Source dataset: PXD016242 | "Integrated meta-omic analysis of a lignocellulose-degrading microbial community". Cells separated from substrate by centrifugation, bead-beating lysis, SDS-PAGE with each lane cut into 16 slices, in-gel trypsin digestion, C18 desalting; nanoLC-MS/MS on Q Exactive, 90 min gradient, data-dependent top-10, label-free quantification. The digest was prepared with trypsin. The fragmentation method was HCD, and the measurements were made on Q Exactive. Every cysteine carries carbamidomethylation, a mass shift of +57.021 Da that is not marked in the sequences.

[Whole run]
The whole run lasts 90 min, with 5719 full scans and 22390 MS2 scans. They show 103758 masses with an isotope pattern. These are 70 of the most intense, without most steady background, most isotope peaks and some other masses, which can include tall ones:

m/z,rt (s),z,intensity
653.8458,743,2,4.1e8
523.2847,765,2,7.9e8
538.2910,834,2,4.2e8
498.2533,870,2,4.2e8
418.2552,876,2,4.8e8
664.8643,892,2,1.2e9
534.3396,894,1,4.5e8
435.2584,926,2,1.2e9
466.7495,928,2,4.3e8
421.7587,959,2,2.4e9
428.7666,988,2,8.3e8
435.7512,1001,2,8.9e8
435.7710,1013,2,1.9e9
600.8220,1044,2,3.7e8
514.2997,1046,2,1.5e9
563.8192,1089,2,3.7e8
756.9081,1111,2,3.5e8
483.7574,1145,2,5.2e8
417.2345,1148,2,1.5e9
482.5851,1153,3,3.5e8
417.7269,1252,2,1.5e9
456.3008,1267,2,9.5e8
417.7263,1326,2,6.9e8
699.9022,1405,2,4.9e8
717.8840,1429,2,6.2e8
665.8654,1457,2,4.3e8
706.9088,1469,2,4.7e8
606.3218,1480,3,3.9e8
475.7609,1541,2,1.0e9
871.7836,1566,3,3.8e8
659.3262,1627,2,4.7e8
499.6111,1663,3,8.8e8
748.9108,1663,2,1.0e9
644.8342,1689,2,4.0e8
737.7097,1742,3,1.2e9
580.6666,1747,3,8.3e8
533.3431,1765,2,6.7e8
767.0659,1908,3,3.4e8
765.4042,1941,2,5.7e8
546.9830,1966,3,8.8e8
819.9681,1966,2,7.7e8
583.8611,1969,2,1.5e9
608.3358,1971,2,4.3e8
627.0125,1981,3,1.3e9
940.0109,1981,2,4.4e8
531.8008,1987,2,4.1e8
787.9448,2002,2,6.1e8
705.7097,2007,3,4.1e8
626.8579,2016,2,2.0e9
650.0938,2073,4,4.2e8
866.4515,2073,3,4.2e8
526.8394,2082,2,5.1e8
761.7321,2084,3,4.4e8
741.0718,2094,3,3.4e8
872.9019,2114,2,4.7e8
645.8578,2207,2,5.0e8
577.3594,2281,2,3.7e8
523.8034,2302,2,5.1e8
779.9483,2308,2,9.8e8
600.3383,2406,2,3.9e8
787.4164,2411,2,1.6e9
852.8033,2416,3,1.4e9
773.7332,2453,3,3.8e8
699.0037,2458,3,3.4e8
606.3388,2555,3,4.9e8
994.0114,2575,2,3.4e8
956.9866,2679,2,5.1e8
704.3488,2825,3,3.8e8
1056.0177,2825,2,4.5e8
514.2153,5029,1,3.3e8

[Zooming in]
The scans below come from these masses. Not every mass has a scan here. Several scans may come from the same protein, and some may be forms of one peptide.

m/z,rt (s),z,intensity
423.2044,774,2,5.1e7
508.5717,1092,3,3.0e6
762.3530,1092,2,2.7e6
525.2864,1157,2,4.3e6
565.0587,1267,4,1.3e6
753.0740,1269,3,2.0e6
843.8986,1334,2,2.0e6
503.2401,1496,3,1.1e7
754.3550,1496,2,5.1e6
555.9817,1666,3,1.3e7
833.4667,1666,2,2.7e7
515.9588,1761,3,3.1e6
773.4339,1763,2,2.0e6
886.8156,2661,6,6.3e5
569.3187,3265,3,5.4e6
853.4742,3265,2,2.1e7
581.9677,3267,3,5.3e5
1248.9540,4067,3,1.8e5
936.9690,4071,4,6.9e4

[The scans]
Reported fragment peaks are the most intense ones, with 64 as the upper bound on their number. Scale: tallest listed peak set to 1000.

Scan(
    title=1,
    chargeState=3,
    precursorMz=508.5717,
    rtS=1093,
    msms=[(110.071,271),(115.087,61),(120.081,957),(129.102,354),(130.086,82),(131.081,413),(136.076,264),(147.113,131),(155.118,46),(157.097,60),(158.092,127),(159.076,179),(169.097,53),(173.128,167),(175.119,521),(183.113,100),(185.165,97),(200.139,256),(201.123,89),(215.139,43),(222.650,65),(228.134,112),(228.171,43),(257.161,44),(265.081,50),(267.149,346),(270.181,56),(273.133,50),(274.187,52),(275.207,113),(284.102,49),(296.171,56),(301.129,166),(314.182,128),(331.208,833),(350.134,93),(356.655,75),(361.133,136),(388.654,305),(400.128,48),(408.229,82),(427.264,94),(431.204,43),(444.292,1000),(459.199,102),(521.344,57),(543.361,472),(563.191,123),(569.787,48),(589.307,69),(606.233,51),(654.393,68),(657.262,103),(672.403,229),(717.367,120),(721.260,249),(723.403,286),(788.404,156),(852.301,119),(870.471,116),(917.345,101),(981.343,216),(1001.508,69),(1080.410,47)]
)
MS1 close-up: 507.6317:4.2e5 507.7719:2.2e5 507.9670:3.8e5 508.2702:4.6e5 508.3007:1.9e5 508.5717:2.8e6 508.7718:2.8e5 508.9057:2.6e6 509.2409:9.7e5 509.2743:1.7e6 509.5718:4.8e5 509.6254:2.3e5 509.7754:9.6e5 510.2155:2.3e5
Interpretation: SAYHM[Oxidation]DMEVLGVR
Match probability: 99%
Source protein: 6-phosphofructokinase (COPRO5265_0668, B5Y8B9, Coprothermobacter proteolyticus)
Identified fragments: 110.071: immonium H, 129.102: internal-GV-CO, 131.081: a2, 136.076: immonium Y, 157.097: internal-GV, 158.092: y1-NH3, 159.076: b2, 175.119: y1, 222.650: y4++, 257.161: y2-NH3, 270.181: internal-VLG, 273.133: internal-YH-CO, 274.187: y2, 301.129: internal-YH, 314.182: y3-NH3, 331.208: y3, 361.133: b6++, 400.128: internal-HM[Oxidation]D, 427.264: y4-NH3, 431.204: a4, 444.292: y4, 459.199: b4, 543.361: y5, 563.191: internal-YHM[Oxidation]D, 606.233: b5, 654.393: y6-H2O, 657.262: b6-CH4SO, 672.403: y6, 721.260: b6, 852.301: b7, 917.345: b8-CH4SO, 981.343: b8, 1001.508: y9-CH4SO, 1080.410: b9

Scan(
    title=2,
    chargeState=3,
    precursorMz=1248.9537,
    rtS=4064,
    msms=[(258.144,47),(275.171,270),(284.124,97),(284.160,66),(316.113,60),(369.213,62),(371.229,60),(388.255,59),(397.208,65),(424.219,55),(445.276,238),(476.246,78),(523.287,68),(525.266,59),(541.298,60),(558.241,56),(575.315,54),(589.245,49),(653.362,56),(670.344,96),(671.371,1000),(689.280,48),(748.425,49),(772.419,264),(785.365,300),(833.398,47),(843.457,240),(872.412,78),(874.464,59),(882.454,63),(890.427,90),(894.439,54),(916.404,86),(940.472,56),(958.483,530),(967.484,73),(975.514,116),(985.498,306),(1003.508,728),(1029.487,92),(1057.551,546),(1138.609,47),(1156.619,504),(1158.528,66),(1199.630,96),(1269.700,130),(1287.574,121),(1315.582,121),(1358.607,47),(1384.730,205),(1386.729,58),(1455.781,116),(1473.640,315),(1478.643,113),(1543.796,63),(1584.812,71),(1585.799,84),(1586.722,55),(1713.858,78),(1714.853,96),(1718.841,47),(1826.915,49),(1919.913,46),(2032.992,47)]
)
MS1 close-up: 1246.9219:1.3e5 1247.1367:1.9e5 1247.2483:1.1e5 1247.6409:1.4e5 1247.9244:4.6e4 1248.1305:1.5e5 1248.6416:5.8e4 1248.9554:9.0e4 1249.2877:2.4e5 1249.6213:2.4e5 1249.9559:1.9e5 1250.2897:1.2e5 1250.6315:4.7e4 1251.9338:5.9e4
Interpretation: EKLFDEAGIPVSGTVEDMLEEADIVVDATPEGIGAK
Match probability: 99%
Source protein: Glyceraldehyde-3-phosphate dehydrogenase (gap, A0A7J4MUU4, Methanothermobacter thermautotrophicus)
Identified fragments: 258.144: b2, 275.171: y3, 284.124: internal-PEG, 284.160: internal-PVS, 316.113: internal-DEA, 371.229: b3, 388.255: y4, 397.208: internal-PEGI, 445.276: y5, 525.266: internal-PEGIGA, 541.298: internal-PVSGTV, 653.362: y7-H2O, 671.371: y7, 772.419: y8, 833.398: b7, 843.457: y9, 872.412: b8-H2O, 890.427: b8, 894.439: b17++, 940.472: y10-H2O, 958.483: y10, 975.514: a9, 985.498: b9-H2O, 1003.508: b9, 1057.551: y11, 1138.609: y12-H2O, 1156.619: y12, 1199.630: b11, 1269.700: y13, 1384.730: y14, 1455.781: y15, 1543.796: b15, 1584.812: y16, 1713.858: y17, 1714.853: y17 isotope

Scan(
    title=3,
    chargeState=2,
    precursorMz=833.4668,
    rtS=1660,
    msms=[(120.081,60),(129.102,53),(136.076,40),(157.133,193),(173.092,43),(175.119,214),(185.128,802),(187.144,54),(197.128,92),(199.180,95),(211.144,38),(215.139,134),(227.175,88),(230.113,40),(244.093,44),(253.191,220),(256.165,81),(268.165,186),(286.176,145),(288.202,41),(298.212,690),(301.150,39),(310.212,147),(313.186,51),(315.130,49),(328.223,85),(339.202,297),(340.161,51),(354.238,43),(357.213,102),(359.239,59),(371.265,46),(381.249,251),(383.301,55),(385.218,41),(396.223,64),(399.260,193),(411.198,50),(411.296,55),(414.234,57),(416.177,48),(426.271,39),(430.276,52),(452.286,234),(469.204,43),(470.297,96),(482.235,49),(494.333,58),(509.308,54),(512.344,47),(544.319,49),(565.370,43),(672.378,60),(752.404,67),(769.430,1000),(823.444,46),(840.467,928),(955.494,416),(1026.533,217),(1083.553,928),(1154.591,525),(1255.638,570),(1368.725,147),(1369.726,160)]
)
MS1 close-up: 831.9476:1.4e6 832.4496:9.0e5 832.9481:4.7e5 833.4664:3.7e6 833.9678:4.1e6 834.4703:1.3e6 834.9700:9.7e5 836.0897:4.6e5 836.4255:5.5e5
Interpretation: IAILTAGADAPGANAAIR
Match probability: 99%
Source protein: 6-phosphofructokinase (COPRO5265_0668, B5Y8B9, Coprothermobacter proteolyticus)
Identified fragments: 157.133: a2, 173.092: internal-TA, 175.119: y1, 185.128: b2, 187.144: internal-LT-CO, 197.128: internal-LT-H2O, 199.180: internal-IL-CO, 215.139: internal-LT, 227.175: internal-IL, 230.113: internal-TAG, 244.093: internal-GAD, 256.165: internal-AAI, 268.165: internal-LTA-H2O, 286.176: internal-LTA, 288.202: y2, 298.212: b3, 301.150: internal-TAGA, 310.212: internal-ILT-H2O, 315.130: internal-AGAD, 328.223: internal-ILT, 340.161: internal-PGAN, 359.239: y3, 383.301: a4, 399.260: internal-AILT, 411.198: internal-PGANA, 411.296: b4, 430.276: y4, 482.235: internal-PGANAA, 494.333: b5-H2O, 512.344: b5, 544.319: y5, 565.370: b6-H2O, 672.378: y7, 752.404: y8-NH3, 769.430: y8, 823.444: y9-NH3, 840.467: y9, 955.494: y10, 1026.533: y11, 1083.553: y12, 1154.591: y13, 1255.638: y14, 1368.725: y15, 1369.726: y15 isotope

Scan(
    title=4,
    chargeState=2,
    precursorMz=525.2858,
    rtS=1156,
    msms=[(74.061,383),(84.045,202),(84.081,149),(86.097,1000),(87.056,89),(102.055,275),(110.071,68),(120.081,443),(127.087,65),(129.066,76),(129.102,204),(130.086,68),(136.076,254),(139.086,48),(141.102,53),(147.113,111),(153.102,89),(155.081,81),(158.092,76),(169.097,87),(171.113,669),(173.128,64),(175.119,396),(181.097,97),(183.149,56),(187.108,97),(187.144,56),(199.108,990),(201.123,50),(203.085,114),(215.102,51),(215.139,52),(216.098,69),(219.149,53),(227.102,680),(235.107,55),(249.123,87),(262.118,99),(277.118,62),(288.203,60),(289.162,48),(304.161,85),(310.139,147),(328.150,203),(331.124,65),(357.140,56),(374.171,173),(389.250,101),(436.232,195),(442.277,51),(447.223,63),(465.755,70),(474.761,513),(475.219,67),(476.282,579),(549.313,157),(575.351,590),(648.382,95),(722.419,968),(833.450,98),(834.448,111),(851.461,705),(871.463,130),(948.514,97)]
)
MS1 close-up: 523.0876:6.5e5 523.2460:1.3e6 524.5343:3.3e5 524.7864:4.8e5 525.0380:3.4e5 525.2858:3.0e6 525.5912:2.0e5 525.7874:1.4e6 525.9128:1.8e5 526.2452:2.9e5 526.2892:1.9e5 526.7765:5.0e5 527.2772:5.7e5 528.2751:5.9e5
Interpretation: TPEFVSTIR
Match probability: 99%
Source protein: Methionyl-tRNA formyltransferase (fmt, A3DCX5, Acetivibrio thermocellus)
Identified fragments: 74.061: a1, 84.045: immonium E-H2O, 86.097: immonium L/I, 102.055: immonium E, 120.081: immonium F, 158.092: y1-NH3, 169.097: internal-VS-H2O, 171.113: a2, 175.119: y1, 181.097: b2-H2O, 187.108: internal-VS, 187.144: internal-TI-CO, 199.108: b2, 215.139: internal-TI, 227.102: internal-PE, 249.123: internal-EF-CO, 277.118: internal-EF, 288.203: y2, 310.139: b3-H2O, 328.150: b3, 374.171: internal-PEF, 389.250: y3, 447.223: a4, 465.755: y8-H2O++, 474.761: y8++, 475.219: b4, 476.282: y4, 575.351: y5, 722.419: y6, 833.450: y7-H2O, 851.461: y7, 948.514: y8
Likely co-fragmented peptide: TNDAVLFGGR [z=2] - 216.098: b2, 289.162: y3, 331.124: b3, 436.232: y4, 549.313: y5, 648.382: y6, 834.448: y8

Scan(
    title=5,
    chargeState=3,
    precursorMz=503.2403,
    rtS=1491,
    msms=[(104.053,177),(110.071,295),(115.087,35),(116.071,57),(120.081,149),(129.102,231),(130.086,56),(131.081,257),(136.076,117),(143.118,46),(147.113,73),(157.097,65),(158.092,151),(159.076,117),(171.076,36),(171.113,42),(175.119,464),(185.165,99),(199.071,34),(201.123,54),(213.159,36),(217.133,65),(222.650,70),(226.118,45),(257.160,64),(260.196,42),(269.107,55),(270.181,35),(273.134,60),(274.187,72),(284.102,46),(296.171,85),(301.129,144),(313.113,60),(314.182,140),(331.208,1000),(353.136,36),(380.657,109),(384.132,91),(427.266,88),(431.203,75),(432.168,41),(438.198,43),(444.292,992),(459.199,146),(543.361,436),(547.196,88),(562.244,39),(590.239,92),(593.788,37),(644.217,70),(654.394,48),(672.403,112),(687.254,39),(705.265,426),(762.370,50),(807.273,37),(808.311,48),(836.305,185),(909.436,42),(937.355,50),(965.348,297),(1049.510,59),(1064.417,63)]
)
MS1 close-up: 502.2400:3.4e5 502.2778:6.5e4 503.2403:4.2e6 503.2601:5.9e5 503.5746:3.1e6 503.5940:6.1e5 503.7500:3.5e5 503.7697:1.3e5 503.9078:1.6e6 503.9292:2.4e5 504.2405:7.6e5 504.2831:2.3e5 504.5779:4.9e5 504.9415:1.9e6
Against scan 1, this peptide measures about 15.99 Da lighter. Shared peaks include that scan's b4, y1, y2, y3, y4, y4++, y5 and y6. Moved by the same mass, divided by the ion's charge: scan 1's b5 to 590.239, b6 to 705.265, b6++ to 353.136, b7 to 836.305, b8 to 965.348.
Interpretation: SAYHMDMEVLGVR
Match probability: 99%
Source protein: 6-phosphofructokinase (COPRO5265_0668, B5Y8B9, Coprothermobacter proteolyticus)
Identified fragments: 104.053: immonium M, 110.071: immonium H, 129.102: internal-GV-CO, 131.081: a2, 136.076: immonium Y, 143.118: internal-LG-CO, 157.097: internal-GV, 158.092: y1-NH3, 159.076: b2, 171.113: internal-LG, 175.119: y1, 185.165: internal-VL-CO, 213.159: internal-VL, 222.650: y4++, 257.160: y2-NH3, 269.107: internal-HM, 270.181: internal-VLG, 273.134: internal-YH-CO, 274.187: y2, 301.129: internal-YH, 314.182: y3-NH3, 331.208: y3, 353.136: b6++, 384.132: internal-HMD, 427.266: y4-NH3, 431.203: a4, 432.168: internal-YHM, 444.292: y4, 459.199: b4, 543.361: y5, 547.196: internal-YHMD, 562.244: a5, 590.239: b5, 593.788: y10++, 654.394: y6-H2O, 672.403: y6, 687.254: b6-H2O, 705.265: b6, 808.311: a7, 836.305: b7, 937.355: a8, 965.348: b8, 1049.510: y9, 1064.417: b9

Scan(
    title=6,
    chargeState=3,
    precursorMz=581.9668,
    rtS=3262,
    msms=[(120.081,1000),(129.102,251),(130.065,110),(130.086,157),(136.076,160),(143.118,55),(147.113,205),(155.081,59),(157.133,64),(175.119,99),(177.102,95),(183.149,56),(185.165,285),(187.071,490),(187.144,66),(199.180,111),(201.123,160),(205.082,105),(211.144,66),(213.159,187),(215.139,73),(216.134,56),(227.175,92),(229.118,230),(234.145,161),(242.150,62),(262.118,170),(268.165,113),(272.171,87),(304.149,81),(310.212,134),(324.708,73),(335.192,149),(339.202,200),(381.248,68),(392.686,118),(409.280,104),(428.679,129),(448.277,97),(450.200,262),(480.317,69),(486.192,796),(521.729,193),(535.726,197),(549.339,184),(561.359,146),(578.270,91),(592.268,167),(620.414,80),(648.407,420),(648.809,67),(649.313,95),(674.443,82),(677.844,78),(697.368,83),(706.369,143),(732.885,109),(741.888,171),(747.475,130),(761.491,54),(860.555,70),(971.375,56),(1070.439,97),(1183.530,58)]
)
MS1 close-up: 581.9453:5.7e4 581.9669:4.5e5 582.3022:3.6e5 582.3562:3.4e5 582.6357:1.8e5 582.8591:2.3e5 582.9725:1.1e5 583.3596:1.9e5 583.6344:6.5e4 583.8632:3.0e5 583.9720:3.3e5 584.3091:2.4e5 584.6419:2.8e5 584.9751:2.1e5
Interpretation: GGFAGLLSDDVIILTSK with a calcium ion in place of two protons (+37.947 Da) (unlocalised)
Match probability: 90%
Source protein: 6-phosphofructokinase (COPRO5265_0668, B5Y8B9, Coprothermobacter proteolyticus)
Identified fragments: 120.081: immonium F, 129.102: y1-H2O, 130.086: y1-NH3, 147.113: y1, 216.134: y2-H2O, 234.145: y2, 242.150: internal-AGL, 262.118: b3, 335.192: y3, 448.277: y4, 561.359: y5, 674.443: y6, 697.368: y13-H2O++, 706.369: y13++, 732.885: y14-H2O++, 741.888: y14++, 971.375: b10, 1070.439: b11, 1183.530: b12

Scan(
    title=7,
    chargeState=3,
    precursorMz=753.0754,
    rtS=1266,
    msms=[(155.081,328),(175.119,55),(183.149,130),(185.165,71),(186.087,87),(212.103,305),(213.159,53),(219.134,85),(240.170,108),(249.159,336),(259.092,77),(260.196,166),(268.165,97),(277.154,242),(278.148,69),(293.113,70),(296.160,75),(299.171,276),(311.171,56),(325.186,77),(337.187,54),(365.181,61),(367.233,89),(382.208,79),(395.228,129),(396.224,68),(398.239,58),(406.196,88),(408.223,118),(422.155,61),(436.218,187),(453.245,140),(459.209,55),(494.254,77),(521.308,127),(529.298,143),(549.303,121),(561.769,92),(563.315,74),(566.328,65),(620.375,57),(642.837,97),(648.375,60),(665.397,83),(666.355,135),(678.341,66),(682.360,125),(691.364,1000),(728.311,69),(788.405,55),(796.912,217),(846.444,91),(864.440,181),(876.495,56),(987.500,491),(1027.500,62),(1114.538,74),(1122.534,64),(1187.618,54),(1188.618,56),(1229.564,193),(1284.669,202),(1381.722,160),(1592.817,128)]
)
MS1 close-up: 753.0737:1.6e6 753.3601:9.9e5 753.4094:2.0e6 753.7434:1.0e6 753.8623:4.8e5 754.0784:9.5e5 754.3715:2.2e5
Interpretation: GPINAIVPNPPTVPSHHGPDLK
Match probability: 99%
Source protein: Glyceraldehyde-3-phosphate dehydrogenase (gap, A0A7J4MUU4, Methanothermobacter thermautotrophicus)
Identified fragments: 155.081: b2, 185.165: internal-IV-CO, 186.087: internal-NA, 212.103: internal-PN, 213.159: internal-IV, 240.170: a3, 260.196: y2, 268.165: b3, 278.148: internal-PPT-H2O, 296.160: internal-PPT, 299.171: internal-INA, 311.171: internal-VPN, 325.186: internal-PIN, 365.181: b4-NH3, 382.208: b4, 395.228: internal-PPTV, 396.224: internal-PINA, 398.239: internal-NAIV, 408.223: internal-VPNP, 436.218: b5-NH3, 453.245: b5, 459.209: internal-PSHH, 494.254: y9++, 529.298: y5, 549.303: b6-NH3, 566.328: b6, 642.837: y12++, 648.375: b7-NH3, 665.397: b7, 666.355: y6, 682.360: y13-H2O++, 691.364: y13++, 788.405: y15-NH3++, 796.912: y15++, 846.444: y16++, 876.495: b9, 987.500: y9, 1187.618: y11, 1188.618: y11 isotope, 1284.669: y12, 1381.722: y13, 1592.817: y15

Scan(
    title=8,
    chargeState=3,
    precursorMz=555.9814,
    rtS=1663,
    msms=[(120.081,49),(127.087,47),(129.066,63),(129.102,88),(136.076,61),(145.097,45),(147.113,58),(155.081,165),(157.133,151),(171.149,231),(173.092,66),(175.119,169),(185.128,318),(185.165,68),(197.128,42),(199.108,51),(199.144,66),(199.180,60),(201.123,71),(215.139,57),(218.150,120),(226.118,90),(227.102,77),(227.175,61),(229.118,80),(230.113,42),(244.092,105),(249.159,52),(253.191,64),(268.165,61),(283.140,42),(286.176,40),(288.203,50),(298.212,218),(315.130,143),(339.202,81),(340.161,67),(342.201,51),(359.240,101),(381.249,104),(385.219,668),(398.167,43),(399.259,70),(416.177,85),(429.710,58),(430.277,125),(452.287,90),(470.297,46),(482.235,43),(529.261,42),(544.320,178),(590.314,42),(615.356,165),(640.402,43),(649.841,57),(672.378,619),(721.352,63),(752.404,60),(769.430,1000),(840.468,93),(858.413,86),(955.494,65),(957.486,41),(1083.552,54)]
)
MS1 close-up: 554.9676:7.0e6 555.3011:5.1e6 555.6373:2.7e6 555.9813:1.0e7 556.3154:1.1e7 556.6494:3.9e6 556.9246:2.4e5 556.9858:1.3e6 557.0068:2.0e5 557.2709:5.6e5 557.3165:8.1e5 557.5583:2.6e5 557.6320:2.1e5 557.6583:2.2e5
Same neutral mass as scan 3, at another charge and at about the same time. Shared peaks include that scan's y3, y4, y5, y7, y8, y9, y10 and y12.
Interpretation: IAILTAGADAPGANAAIR
Match probability: 98%
Source protein: 6-phosphofructokinase (COPRO5265_0668, B5Y8B9, Coprothermobacter proteolyticus)
Identified fragments: 127.087: internal-PG-CO, 129.066: internal-AG, 145.097: internal-TA-CO, 155.081: internal-PG, 157.133: a2, 173.092: internal-TA, 175.119: y1, 185.128: b2, 197.128: internal-LT-H2O, 199.180: internal-IL-CO, 215.139: internal-LT, 226.118: internal-APG, 227.175: internal-IL, 230.113: internal-TAG, 244.092: internal-GAD, 268.165: internal-LTA-H2O, 286.176: internal-LTA, 288.203: y2, 298.212: b3, 315.130: internal-AGAD, 340.161: internal-PGAN, 359.240: y3, 385.219: y8++, 399.259: internal-AILT, 430.277: y4, 482.235: internal-PGANAA, 544.320: y5, 615.356: y6, 640.402: b7, 672.378: y7, 752.404: y8-NH3, 769.430: y8, 840.468: y9, 955.494: y10, 1083.552: y12

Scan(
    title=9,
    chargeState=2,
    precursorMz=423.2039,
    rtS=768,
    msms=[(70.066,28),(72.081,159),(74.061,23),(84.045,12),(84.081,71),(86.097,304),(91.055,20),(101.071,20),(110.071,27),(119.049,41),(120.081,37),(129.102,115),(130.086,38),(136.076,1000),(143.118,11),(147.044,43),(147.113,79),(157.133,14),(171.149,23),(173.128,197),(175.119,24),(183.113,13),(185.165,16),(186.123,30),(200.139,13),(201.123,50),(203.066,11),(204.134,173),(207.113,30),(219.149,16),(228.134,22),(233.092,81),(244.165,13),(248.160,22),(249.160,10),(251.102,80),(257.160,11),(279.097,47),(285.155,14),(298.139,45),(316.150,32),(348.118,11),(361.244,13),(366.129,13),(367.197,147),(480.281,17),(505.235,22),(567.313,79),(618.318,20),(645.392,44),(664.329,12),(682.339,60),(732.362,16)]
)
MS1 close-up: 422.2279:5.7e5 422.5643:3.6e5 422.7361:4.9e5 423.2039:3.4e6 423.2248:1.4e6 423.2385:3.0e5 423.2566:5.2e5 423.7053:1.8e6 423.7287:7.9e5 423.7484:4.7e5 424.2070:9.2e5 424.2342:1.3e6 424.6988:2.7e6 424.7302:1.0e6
Interpretation: YDSLYGK
Match probability: 99%
Source protein: Glyceraldehyde-3-phosphate dehydrogenase (SAMN05660923_01947, A0A1H3A0L1, Tepidimicrobium xylanilyticum)
Identified fragments: 84.081: immonium K-NH3, 86.097: immonium L/I, 129.102: y1-H2O, 130.086: y1-NH3, 136.076: immonium Y, 147.113: y1, 173.128: internal-SL-CO, 183.113: internal-SL-H2O, 186.123: y2-H2O, 201.123: internal-SL, 203.066: internal-DS, 204.134: y2, 251.102: a2, 279.097: b2, 298.139: internal-DSL-H2O, 316.150: internal-DSL, 348.118: b3-H2O, 366.129: b3, 367.197: y3, 480.281: y4, 567.313: y5, 664.329: y6-H2O, 682.339: y6

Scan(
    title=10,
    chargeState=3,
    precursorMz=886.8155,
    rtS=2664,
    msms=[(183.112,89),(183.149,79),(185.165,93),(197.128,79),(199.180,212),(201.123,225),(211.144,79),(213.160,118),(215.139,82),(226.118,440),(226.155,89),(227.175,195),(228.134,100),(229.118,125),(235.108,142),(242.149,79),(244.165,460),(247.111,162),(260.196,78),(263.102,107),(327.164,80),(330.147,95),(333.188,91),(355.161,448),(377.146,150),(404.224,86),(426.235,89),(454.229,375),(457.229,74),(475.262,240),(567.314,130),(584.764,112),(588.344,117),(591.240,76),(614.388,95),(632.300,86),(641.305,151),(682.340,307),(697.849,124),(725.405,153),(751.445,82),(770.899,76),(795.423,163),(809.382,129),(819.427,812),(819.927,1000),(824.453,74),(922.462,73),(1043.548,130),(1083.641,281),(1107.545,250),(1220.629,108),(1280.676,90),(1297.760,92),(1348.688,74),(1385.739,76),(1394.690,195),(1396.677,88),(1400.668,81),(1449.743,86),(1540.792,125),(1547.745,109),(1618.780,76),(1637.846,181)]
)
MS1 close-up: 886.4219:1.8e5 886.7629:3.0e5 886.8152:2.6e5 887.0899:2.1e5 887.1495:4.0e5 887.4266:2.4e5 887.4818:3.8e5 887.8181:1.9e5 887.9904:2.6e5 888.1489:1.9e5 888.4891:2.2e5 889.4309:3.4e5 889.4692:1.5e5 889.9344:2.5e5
Interpretation: ILPQEVLDIPPYGCVNVHGSLLPK
Match probability: 90%
Source protein: Methionyl-tRNA formyltransferase (fmt, A3DCX5, Acetivibrio thermocellus)
Identified fragments: 199.180: a2, 226.155: y2-H2O, 227.175: b2, 244.165: y2, 355.161: internal-PQE, 454.229: internal-PQEV, 457.229: internal-EVLD, 567.314: internal-PQEVL, 614.388: y6, 682.340: internal-PQEVLD, 751.445: y7, 770.899: y14++, 819.427: y15++, 819.927: y15++ isotope, 1280.676: y12, 1540.792: y14, 1637.846: y15

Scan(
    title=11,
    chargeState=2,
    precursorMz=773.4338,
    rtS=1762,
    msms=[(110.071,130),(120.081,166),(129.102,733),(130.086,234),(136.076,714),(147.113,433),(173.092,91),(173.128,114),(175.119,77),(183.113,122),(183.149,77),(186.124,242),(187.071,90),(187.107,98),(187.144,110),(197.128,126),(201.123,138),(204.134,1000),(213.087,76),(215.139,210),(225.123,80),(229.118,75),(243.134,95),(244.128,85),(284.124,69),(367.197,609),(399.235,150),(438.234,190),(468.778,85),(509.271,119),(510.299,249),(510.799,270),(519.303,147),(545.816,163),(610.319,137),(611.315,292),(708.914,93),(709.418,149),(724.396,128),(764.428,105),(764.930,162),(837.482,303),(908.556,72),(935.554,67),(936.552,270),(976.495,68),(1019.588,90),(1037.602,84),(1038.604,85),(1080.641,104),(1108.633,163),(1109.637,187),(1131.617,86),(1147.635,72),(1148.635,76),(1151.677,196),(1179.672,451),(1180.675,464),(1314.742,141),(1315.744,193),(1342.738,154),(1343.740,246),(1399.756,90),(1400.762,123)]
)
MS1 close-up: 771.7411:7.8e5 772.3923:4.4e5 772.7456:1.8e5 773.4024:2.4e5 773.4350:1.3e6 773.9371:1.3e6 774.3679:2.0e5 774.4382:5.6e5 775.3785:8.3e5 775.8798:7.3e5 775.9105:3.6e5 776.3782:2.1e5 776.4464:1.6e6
Interpretation: ELRPDLLVTAAYGK
Match probability: 99%
Source protein: Methionyl-tRNA formyltransferase (fmt, A3DCX5, Acetivibrio thermocellus)
Identified fragments: 129.102: y1-H2O, 130.086: y1-NH3, 136.076: immonium Y, 147.113: y1, 173.092: internal-TA, 173.128: internal-VT-CO, 183.113: internal-VT-H2O, 186.124: y2-H2O, 187.107: y2-NH3, 201.123: internal-VT, 204.134: y2, 213.087: internal-PD, 215.139: a2, 225.123: b2-H2O, 229.118: internal-DL, 243.134: b2, 244.128: internal-TAA, 367.197: y3, 399.235: b3, 438.234: y4, 468.778: b8++, 509.271: y5, 510.299: b9-H2O++, 510.799: b9-H2O++ isotope, 519.303: b9++, 545.816: b10-H2O++, 610.319: y6, 611.315: b5, 708.914: y13++, 709.418: y13++ isotope, 724.396: b6, 764.428: p-H2O++, 764.930: p-H2O++ isotope, 837.482: b7, 908.556: a8, 935.554: y9, 936.552: b8, 1019.588: b9-H2O, 1037.602: b9, 1038.604: b9 isotope, 1080.641: a10, 1108.633: b10, 1109.637: b10 isotope, 1147.635: y11, 1148.635: y11 isotope, 1151.677: a11, 1179.672: b11, 1180.675: b11 isotope, 1314.742: a12, 1315.744: a12 isotope, 1342.738: b12, 1343.740: b12 isotope, 1399.756: b13, 1400.762: b13 isotope

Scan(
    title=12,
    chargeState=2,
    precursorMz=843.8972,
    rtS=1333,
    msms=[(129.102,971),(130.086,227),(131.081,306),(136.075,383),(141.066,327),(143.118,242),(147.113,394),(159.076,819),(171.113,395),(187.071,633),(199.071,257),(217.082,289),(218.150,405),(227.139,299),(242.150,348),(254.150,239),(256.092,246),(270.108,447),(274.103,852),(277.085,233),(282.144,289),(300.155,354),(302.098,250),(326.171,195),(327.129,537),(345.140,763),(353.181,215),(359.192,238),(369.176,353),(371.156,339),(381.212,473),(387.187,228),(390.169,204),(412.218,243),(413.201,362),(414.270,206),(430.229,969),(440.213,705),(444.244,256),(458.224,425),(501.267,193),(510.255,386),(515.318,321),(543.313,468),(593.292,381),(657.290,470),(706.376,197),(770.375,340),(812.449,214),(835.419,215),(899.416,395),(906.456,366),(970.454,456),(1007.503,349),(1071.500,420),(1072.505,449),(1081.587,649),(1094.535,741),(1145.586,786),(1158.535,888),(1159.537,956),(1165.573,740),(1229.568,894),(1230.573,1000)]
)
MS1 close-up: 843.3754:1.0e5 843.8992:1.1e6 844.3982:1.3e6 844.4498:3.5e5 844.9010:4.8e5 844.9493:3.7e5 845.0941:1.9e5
Interpretation: ASEGLASTAEIM[Oxidation]EYAK
Match probability: 99%
Source protein: Glyceraldehyde-3-phosphate dehydrogenase (gap, A0A7J4MUU4, Methanothermobacter thermautotrophicus)
Identified fragments: 129.102: y1-H2O, 130.086: y1-NH3, 131.081: a2, 136.075: immonium Y, 141.066: b2-H2O, 143.118: internal-GL-CO, 147.113: y1, 159.076: b2, 171.113: internal-GL, 187.071: internal-EG, 199.071: internal-SE-H2O, 217.082: internal-SE, 218.150: y2, 242.150: internal-GLA, 256.092: internal-SEG-H2O, 270.108: b3-H2O, 274.103: internal-SEG, 277.085: internal-M[Oxidation]E, 282.144: internal-EGL-H2O, 300.155: internal-EGL, 327.129: b4-H2O, 345.140: b4, 381.212: y3, 387.187: internal-SEGL, 390.169: internal-EIM[Oxidation], 430.229: a5, 440.213: b5-H2O, 458.224: b5, 510.255: y4, 593.292: y5-CH4SO, 657.290: y5, 706.376: y6-CH4SO, 770.375: y6, 835.419: y7-CH4SO, 899.416: y7, 906.456: y8-CH4SO, 970.454: y8, 1007.503: y9-CH4SO, 1071.500: y9, 1072.505: y9 isotope, 1094.535: y10-CH4SO, 1158.535: y10, 1159.537: b12-H2O, 1165.573: y11-CH4SO, 1229.568: y11, 1230.573: y11 isotope

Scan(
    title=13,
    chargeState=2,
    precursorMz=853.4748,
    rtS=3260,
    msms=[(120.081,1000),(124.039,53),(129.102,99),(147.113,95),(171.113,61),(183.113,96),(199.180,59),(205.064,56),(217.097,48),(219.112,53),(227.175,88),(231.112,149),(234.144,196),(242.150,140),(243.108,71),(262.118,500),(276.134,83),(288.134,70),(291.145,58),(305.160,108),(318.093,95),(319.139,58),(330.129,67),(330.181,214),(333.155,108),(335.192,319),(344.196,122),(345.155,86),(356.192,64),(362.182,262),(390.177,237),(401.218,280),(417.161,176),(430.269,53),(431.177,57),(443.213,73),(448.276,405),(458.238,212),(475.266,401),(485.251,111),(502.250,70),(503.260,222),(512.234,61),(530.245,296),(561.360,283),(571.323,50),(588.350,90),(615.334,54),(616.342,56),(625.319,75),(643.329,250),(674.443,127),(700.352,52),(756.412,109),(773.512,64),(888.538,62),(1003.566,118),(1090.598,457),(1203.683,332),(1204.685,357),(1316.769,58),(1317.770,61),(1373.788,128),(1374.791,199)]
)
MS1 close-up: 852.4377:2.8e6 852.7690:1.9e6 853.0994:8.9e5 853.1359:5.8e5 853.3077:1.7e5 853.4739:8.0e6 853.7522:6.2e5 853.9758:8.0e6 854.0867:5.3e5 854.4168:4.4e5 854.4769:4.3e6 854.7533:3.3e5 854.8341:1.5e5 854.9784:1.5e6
Against scan 6, this peptide measures about 37.94 Da lighter. Recurring here: scan 6's b3, y1, y2, y3, y4, y5 and y6.
Interpretation: GGFAGLLSDDVIILTSK
Match probability: 99%
Source protein: 6-phosphofructokinase (COPRO5265_0668, B5Y8B9, Coprothermobacter proteolyticus)
Identified fragments: 120.081: immonium F, 129.102: y1-H2O, 147.113: y1, 171.113: internal-GL, 199.180: internal-LL-CO, 219.112: internal-FA, 227.175: internal-LL, 234.144: y2, 242.150: internal-AGL, 262.118: b3, 276.134: internal-GFA, 305.160: a4, 318.093: internal-SDD, 330.129: internal-DDV, 333.155: b4, 335.192: y3, 362.182: a5, 390.177: b5, 417.161: internal-SDDV, 430.269: y4-H2O, 431.177: internal-LSDD, 443.213: internal-DDVI, 448.276: y4, 475.266: a6, 485.251: b6-H2O, 503.260: b6, 561.360: y5, 588.350: a7, 616.342: b7, 674.443: y6, 773.512: y7, 888.538: y8, 1003.566: y9, 1090.598: y10, 1203.683: y11, 1204.685: y11 isotope, 1316.769: y12, 1317.770: y12 isotope, 1373.788: y13, 1374.791: y13 isotope

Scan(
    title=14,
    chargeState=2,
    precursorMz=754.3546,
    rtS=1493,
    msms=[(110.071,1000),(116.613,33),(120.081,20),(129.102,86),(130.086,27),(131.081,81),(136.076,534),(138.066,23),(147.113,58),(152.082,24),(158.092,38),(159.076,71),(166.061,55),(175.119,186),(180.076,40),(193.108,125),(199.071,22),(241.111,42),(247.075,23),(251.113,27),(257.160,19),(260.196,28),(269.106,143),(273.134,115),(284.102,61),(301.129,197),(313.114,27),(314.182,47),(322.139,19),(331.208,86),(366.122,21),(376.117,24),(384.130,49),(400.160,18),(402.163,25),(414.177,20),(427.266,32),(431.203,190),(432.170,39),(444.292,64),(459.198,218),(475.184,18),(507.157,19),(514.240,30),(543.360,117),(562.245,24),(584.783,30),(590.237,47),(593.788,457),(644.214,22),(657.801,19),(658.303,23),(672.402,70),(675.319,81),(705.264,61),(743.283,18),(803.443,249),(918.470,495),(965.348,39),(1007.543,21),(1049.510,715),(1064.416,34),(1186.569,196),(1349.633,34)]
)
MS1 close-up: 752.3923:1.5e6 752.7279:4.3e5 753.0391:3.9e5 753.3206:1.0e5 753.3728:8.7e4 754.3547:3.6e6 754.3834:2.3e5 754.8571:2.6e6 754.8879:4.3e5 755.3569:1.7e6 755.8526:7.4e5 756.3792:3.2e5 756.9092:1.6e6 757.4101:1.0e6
Same neutral mass as scan 5, at another charge and at about the same time. Shared peaks include scan 5's b9, y1, y3, y4, y5, y6, y9 and y10++.
Interpretation: SAYHMDMEVLGVR
Match probability: 99%
Source protein: 6-phosphofructokinase (COPRO5265_0668, B5Y8B9, Coprothermobacter proteolyticus)
Identified fragments: 110.071: immonium H, 131.081: a2, 136.076: immonium Y, 158.092: y1-NH3, 159.076: b2, 175.119: y1, 241.111: internal-HM-CO, 247.075: internal-MD, 257.160: y2-NH3, 269.106: internal-HM, 273.134: internal-YH-CO, 301.129: internal-YH, 314.182: y3-NH3, 322.139: b3, 331.208: y3, 376.117: internal-DME, 384.130: internal-HMD, 427.266: y4-NH3, 431.203: a4, 432.170: internal-YHM, 444.292: y4, 459.198: b4, 475.184: internal-DMEV, 507.157: internal-MDME, 543.360: y5, 562.245: a5, 584.783: y10-H2O++, 590.237: b5, 593.788: y10++, 672.402: y6, 675.319: y11++, 705.264: b6, 803.443: y7, 918.470: y8, 965.348: b8, 1049.510: y9, 1064.416: b9, 1186.569: y10, 1349.633: y11

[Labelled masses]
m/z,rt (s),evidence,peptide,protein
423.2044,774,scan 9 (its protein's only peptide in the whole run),YDSLYGK,Glyceraldehyde-3-phosphate dehydrogenase (A0A1H3A0L1) (rests on one peptide)
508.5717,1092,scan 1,SAYHM[Oxidation]DMEVLGVR,6-phosphofructokinase (B5Y8B9)
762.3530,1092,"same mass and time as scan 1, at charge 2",SAYHM[Oxidation]DMEVLGVR,6-phosphofructokinase (B5Y8B9)
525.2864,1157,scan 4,TPEFVSTIR,fmt
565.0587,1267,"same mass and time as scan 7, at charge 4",GPINAIVPNPPTVPSHHGPDLK,gap
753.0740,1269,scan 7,GPINAIVPNPPTVPSHHGPDLK,gap
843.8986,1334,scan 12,ASEGLASTAEIM[Oxidation]EYAK,gap
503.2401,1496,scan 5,SAYHMDMEVLGVR,6-phosphofructokinase (B5Y8B9)
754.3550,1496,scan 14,SAYHMDMEVLGVR,6-phosphofructokinase (B5Y8B9)
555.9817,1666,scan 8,IAILTAGADAPGANAAIR,6-phosphofructokinase (B5Y8B9)
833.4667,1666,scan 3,IAILTAGADAPGANAAIR,6-phosphofructokinase (B5Y8B9)
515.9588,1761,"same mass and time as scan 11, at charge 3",ELRPDLLVTAAYGK,fmt
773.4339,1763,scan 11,ELRPDLLVTAAYGK,fmt
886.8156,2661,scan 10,ILPQEVLDIPPYGCVNVHGSLLPK,fmt
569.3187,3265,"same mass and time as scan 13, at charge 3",GGFAGLLSDDVIILTSK,6-phosphofructokinase (B5Y8B9)
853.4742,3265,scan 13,GGFAGLLSDDVIILTSK,6-phosphofructokinase (B5Y8B9)
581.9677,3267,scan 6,GGFAGLLSDDVIILTSK + a calcium ion in place of two protons (+37.947 Da) (site open),6-phosphofructokinase (B5Y8B9)
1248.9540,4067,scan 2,EKLFDEAGIPVSGTVEDMLEEADIVVDATPEGIGAK,gap
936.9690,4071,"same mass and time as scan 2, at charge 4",EKLFDEAGIPVSGTVEDMLEEADIVVDATPEGIGAK,gap

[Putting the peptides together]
- Scans 1, 3, 5, 6, 8, 13 and 14: 3 peptides of 6-phosphofructokinase (COPRO5265_0668, B5Y8B9, Coprothermobacter proteolyticus). These scans cover residues 4-21 and 26-55 of its 325 residues.
- Scans 2, 7 and 12: 3 peptides of Glyceraldehyde-3-phosphate dehydrogenase (gap, A0A7J4MUU4, Methanothermobacter thermautotrophicus). These scans cover residues 58-93, 178-199 and 252-267 of its 337 residues.
- Scans 4, 10 and 11: 3 peptides of Methionyl-tRNA formyltransferase (fmt, A3DCX5, Acetivibrio thermocellus). These scans cover residues 67-113 of its 311 residues.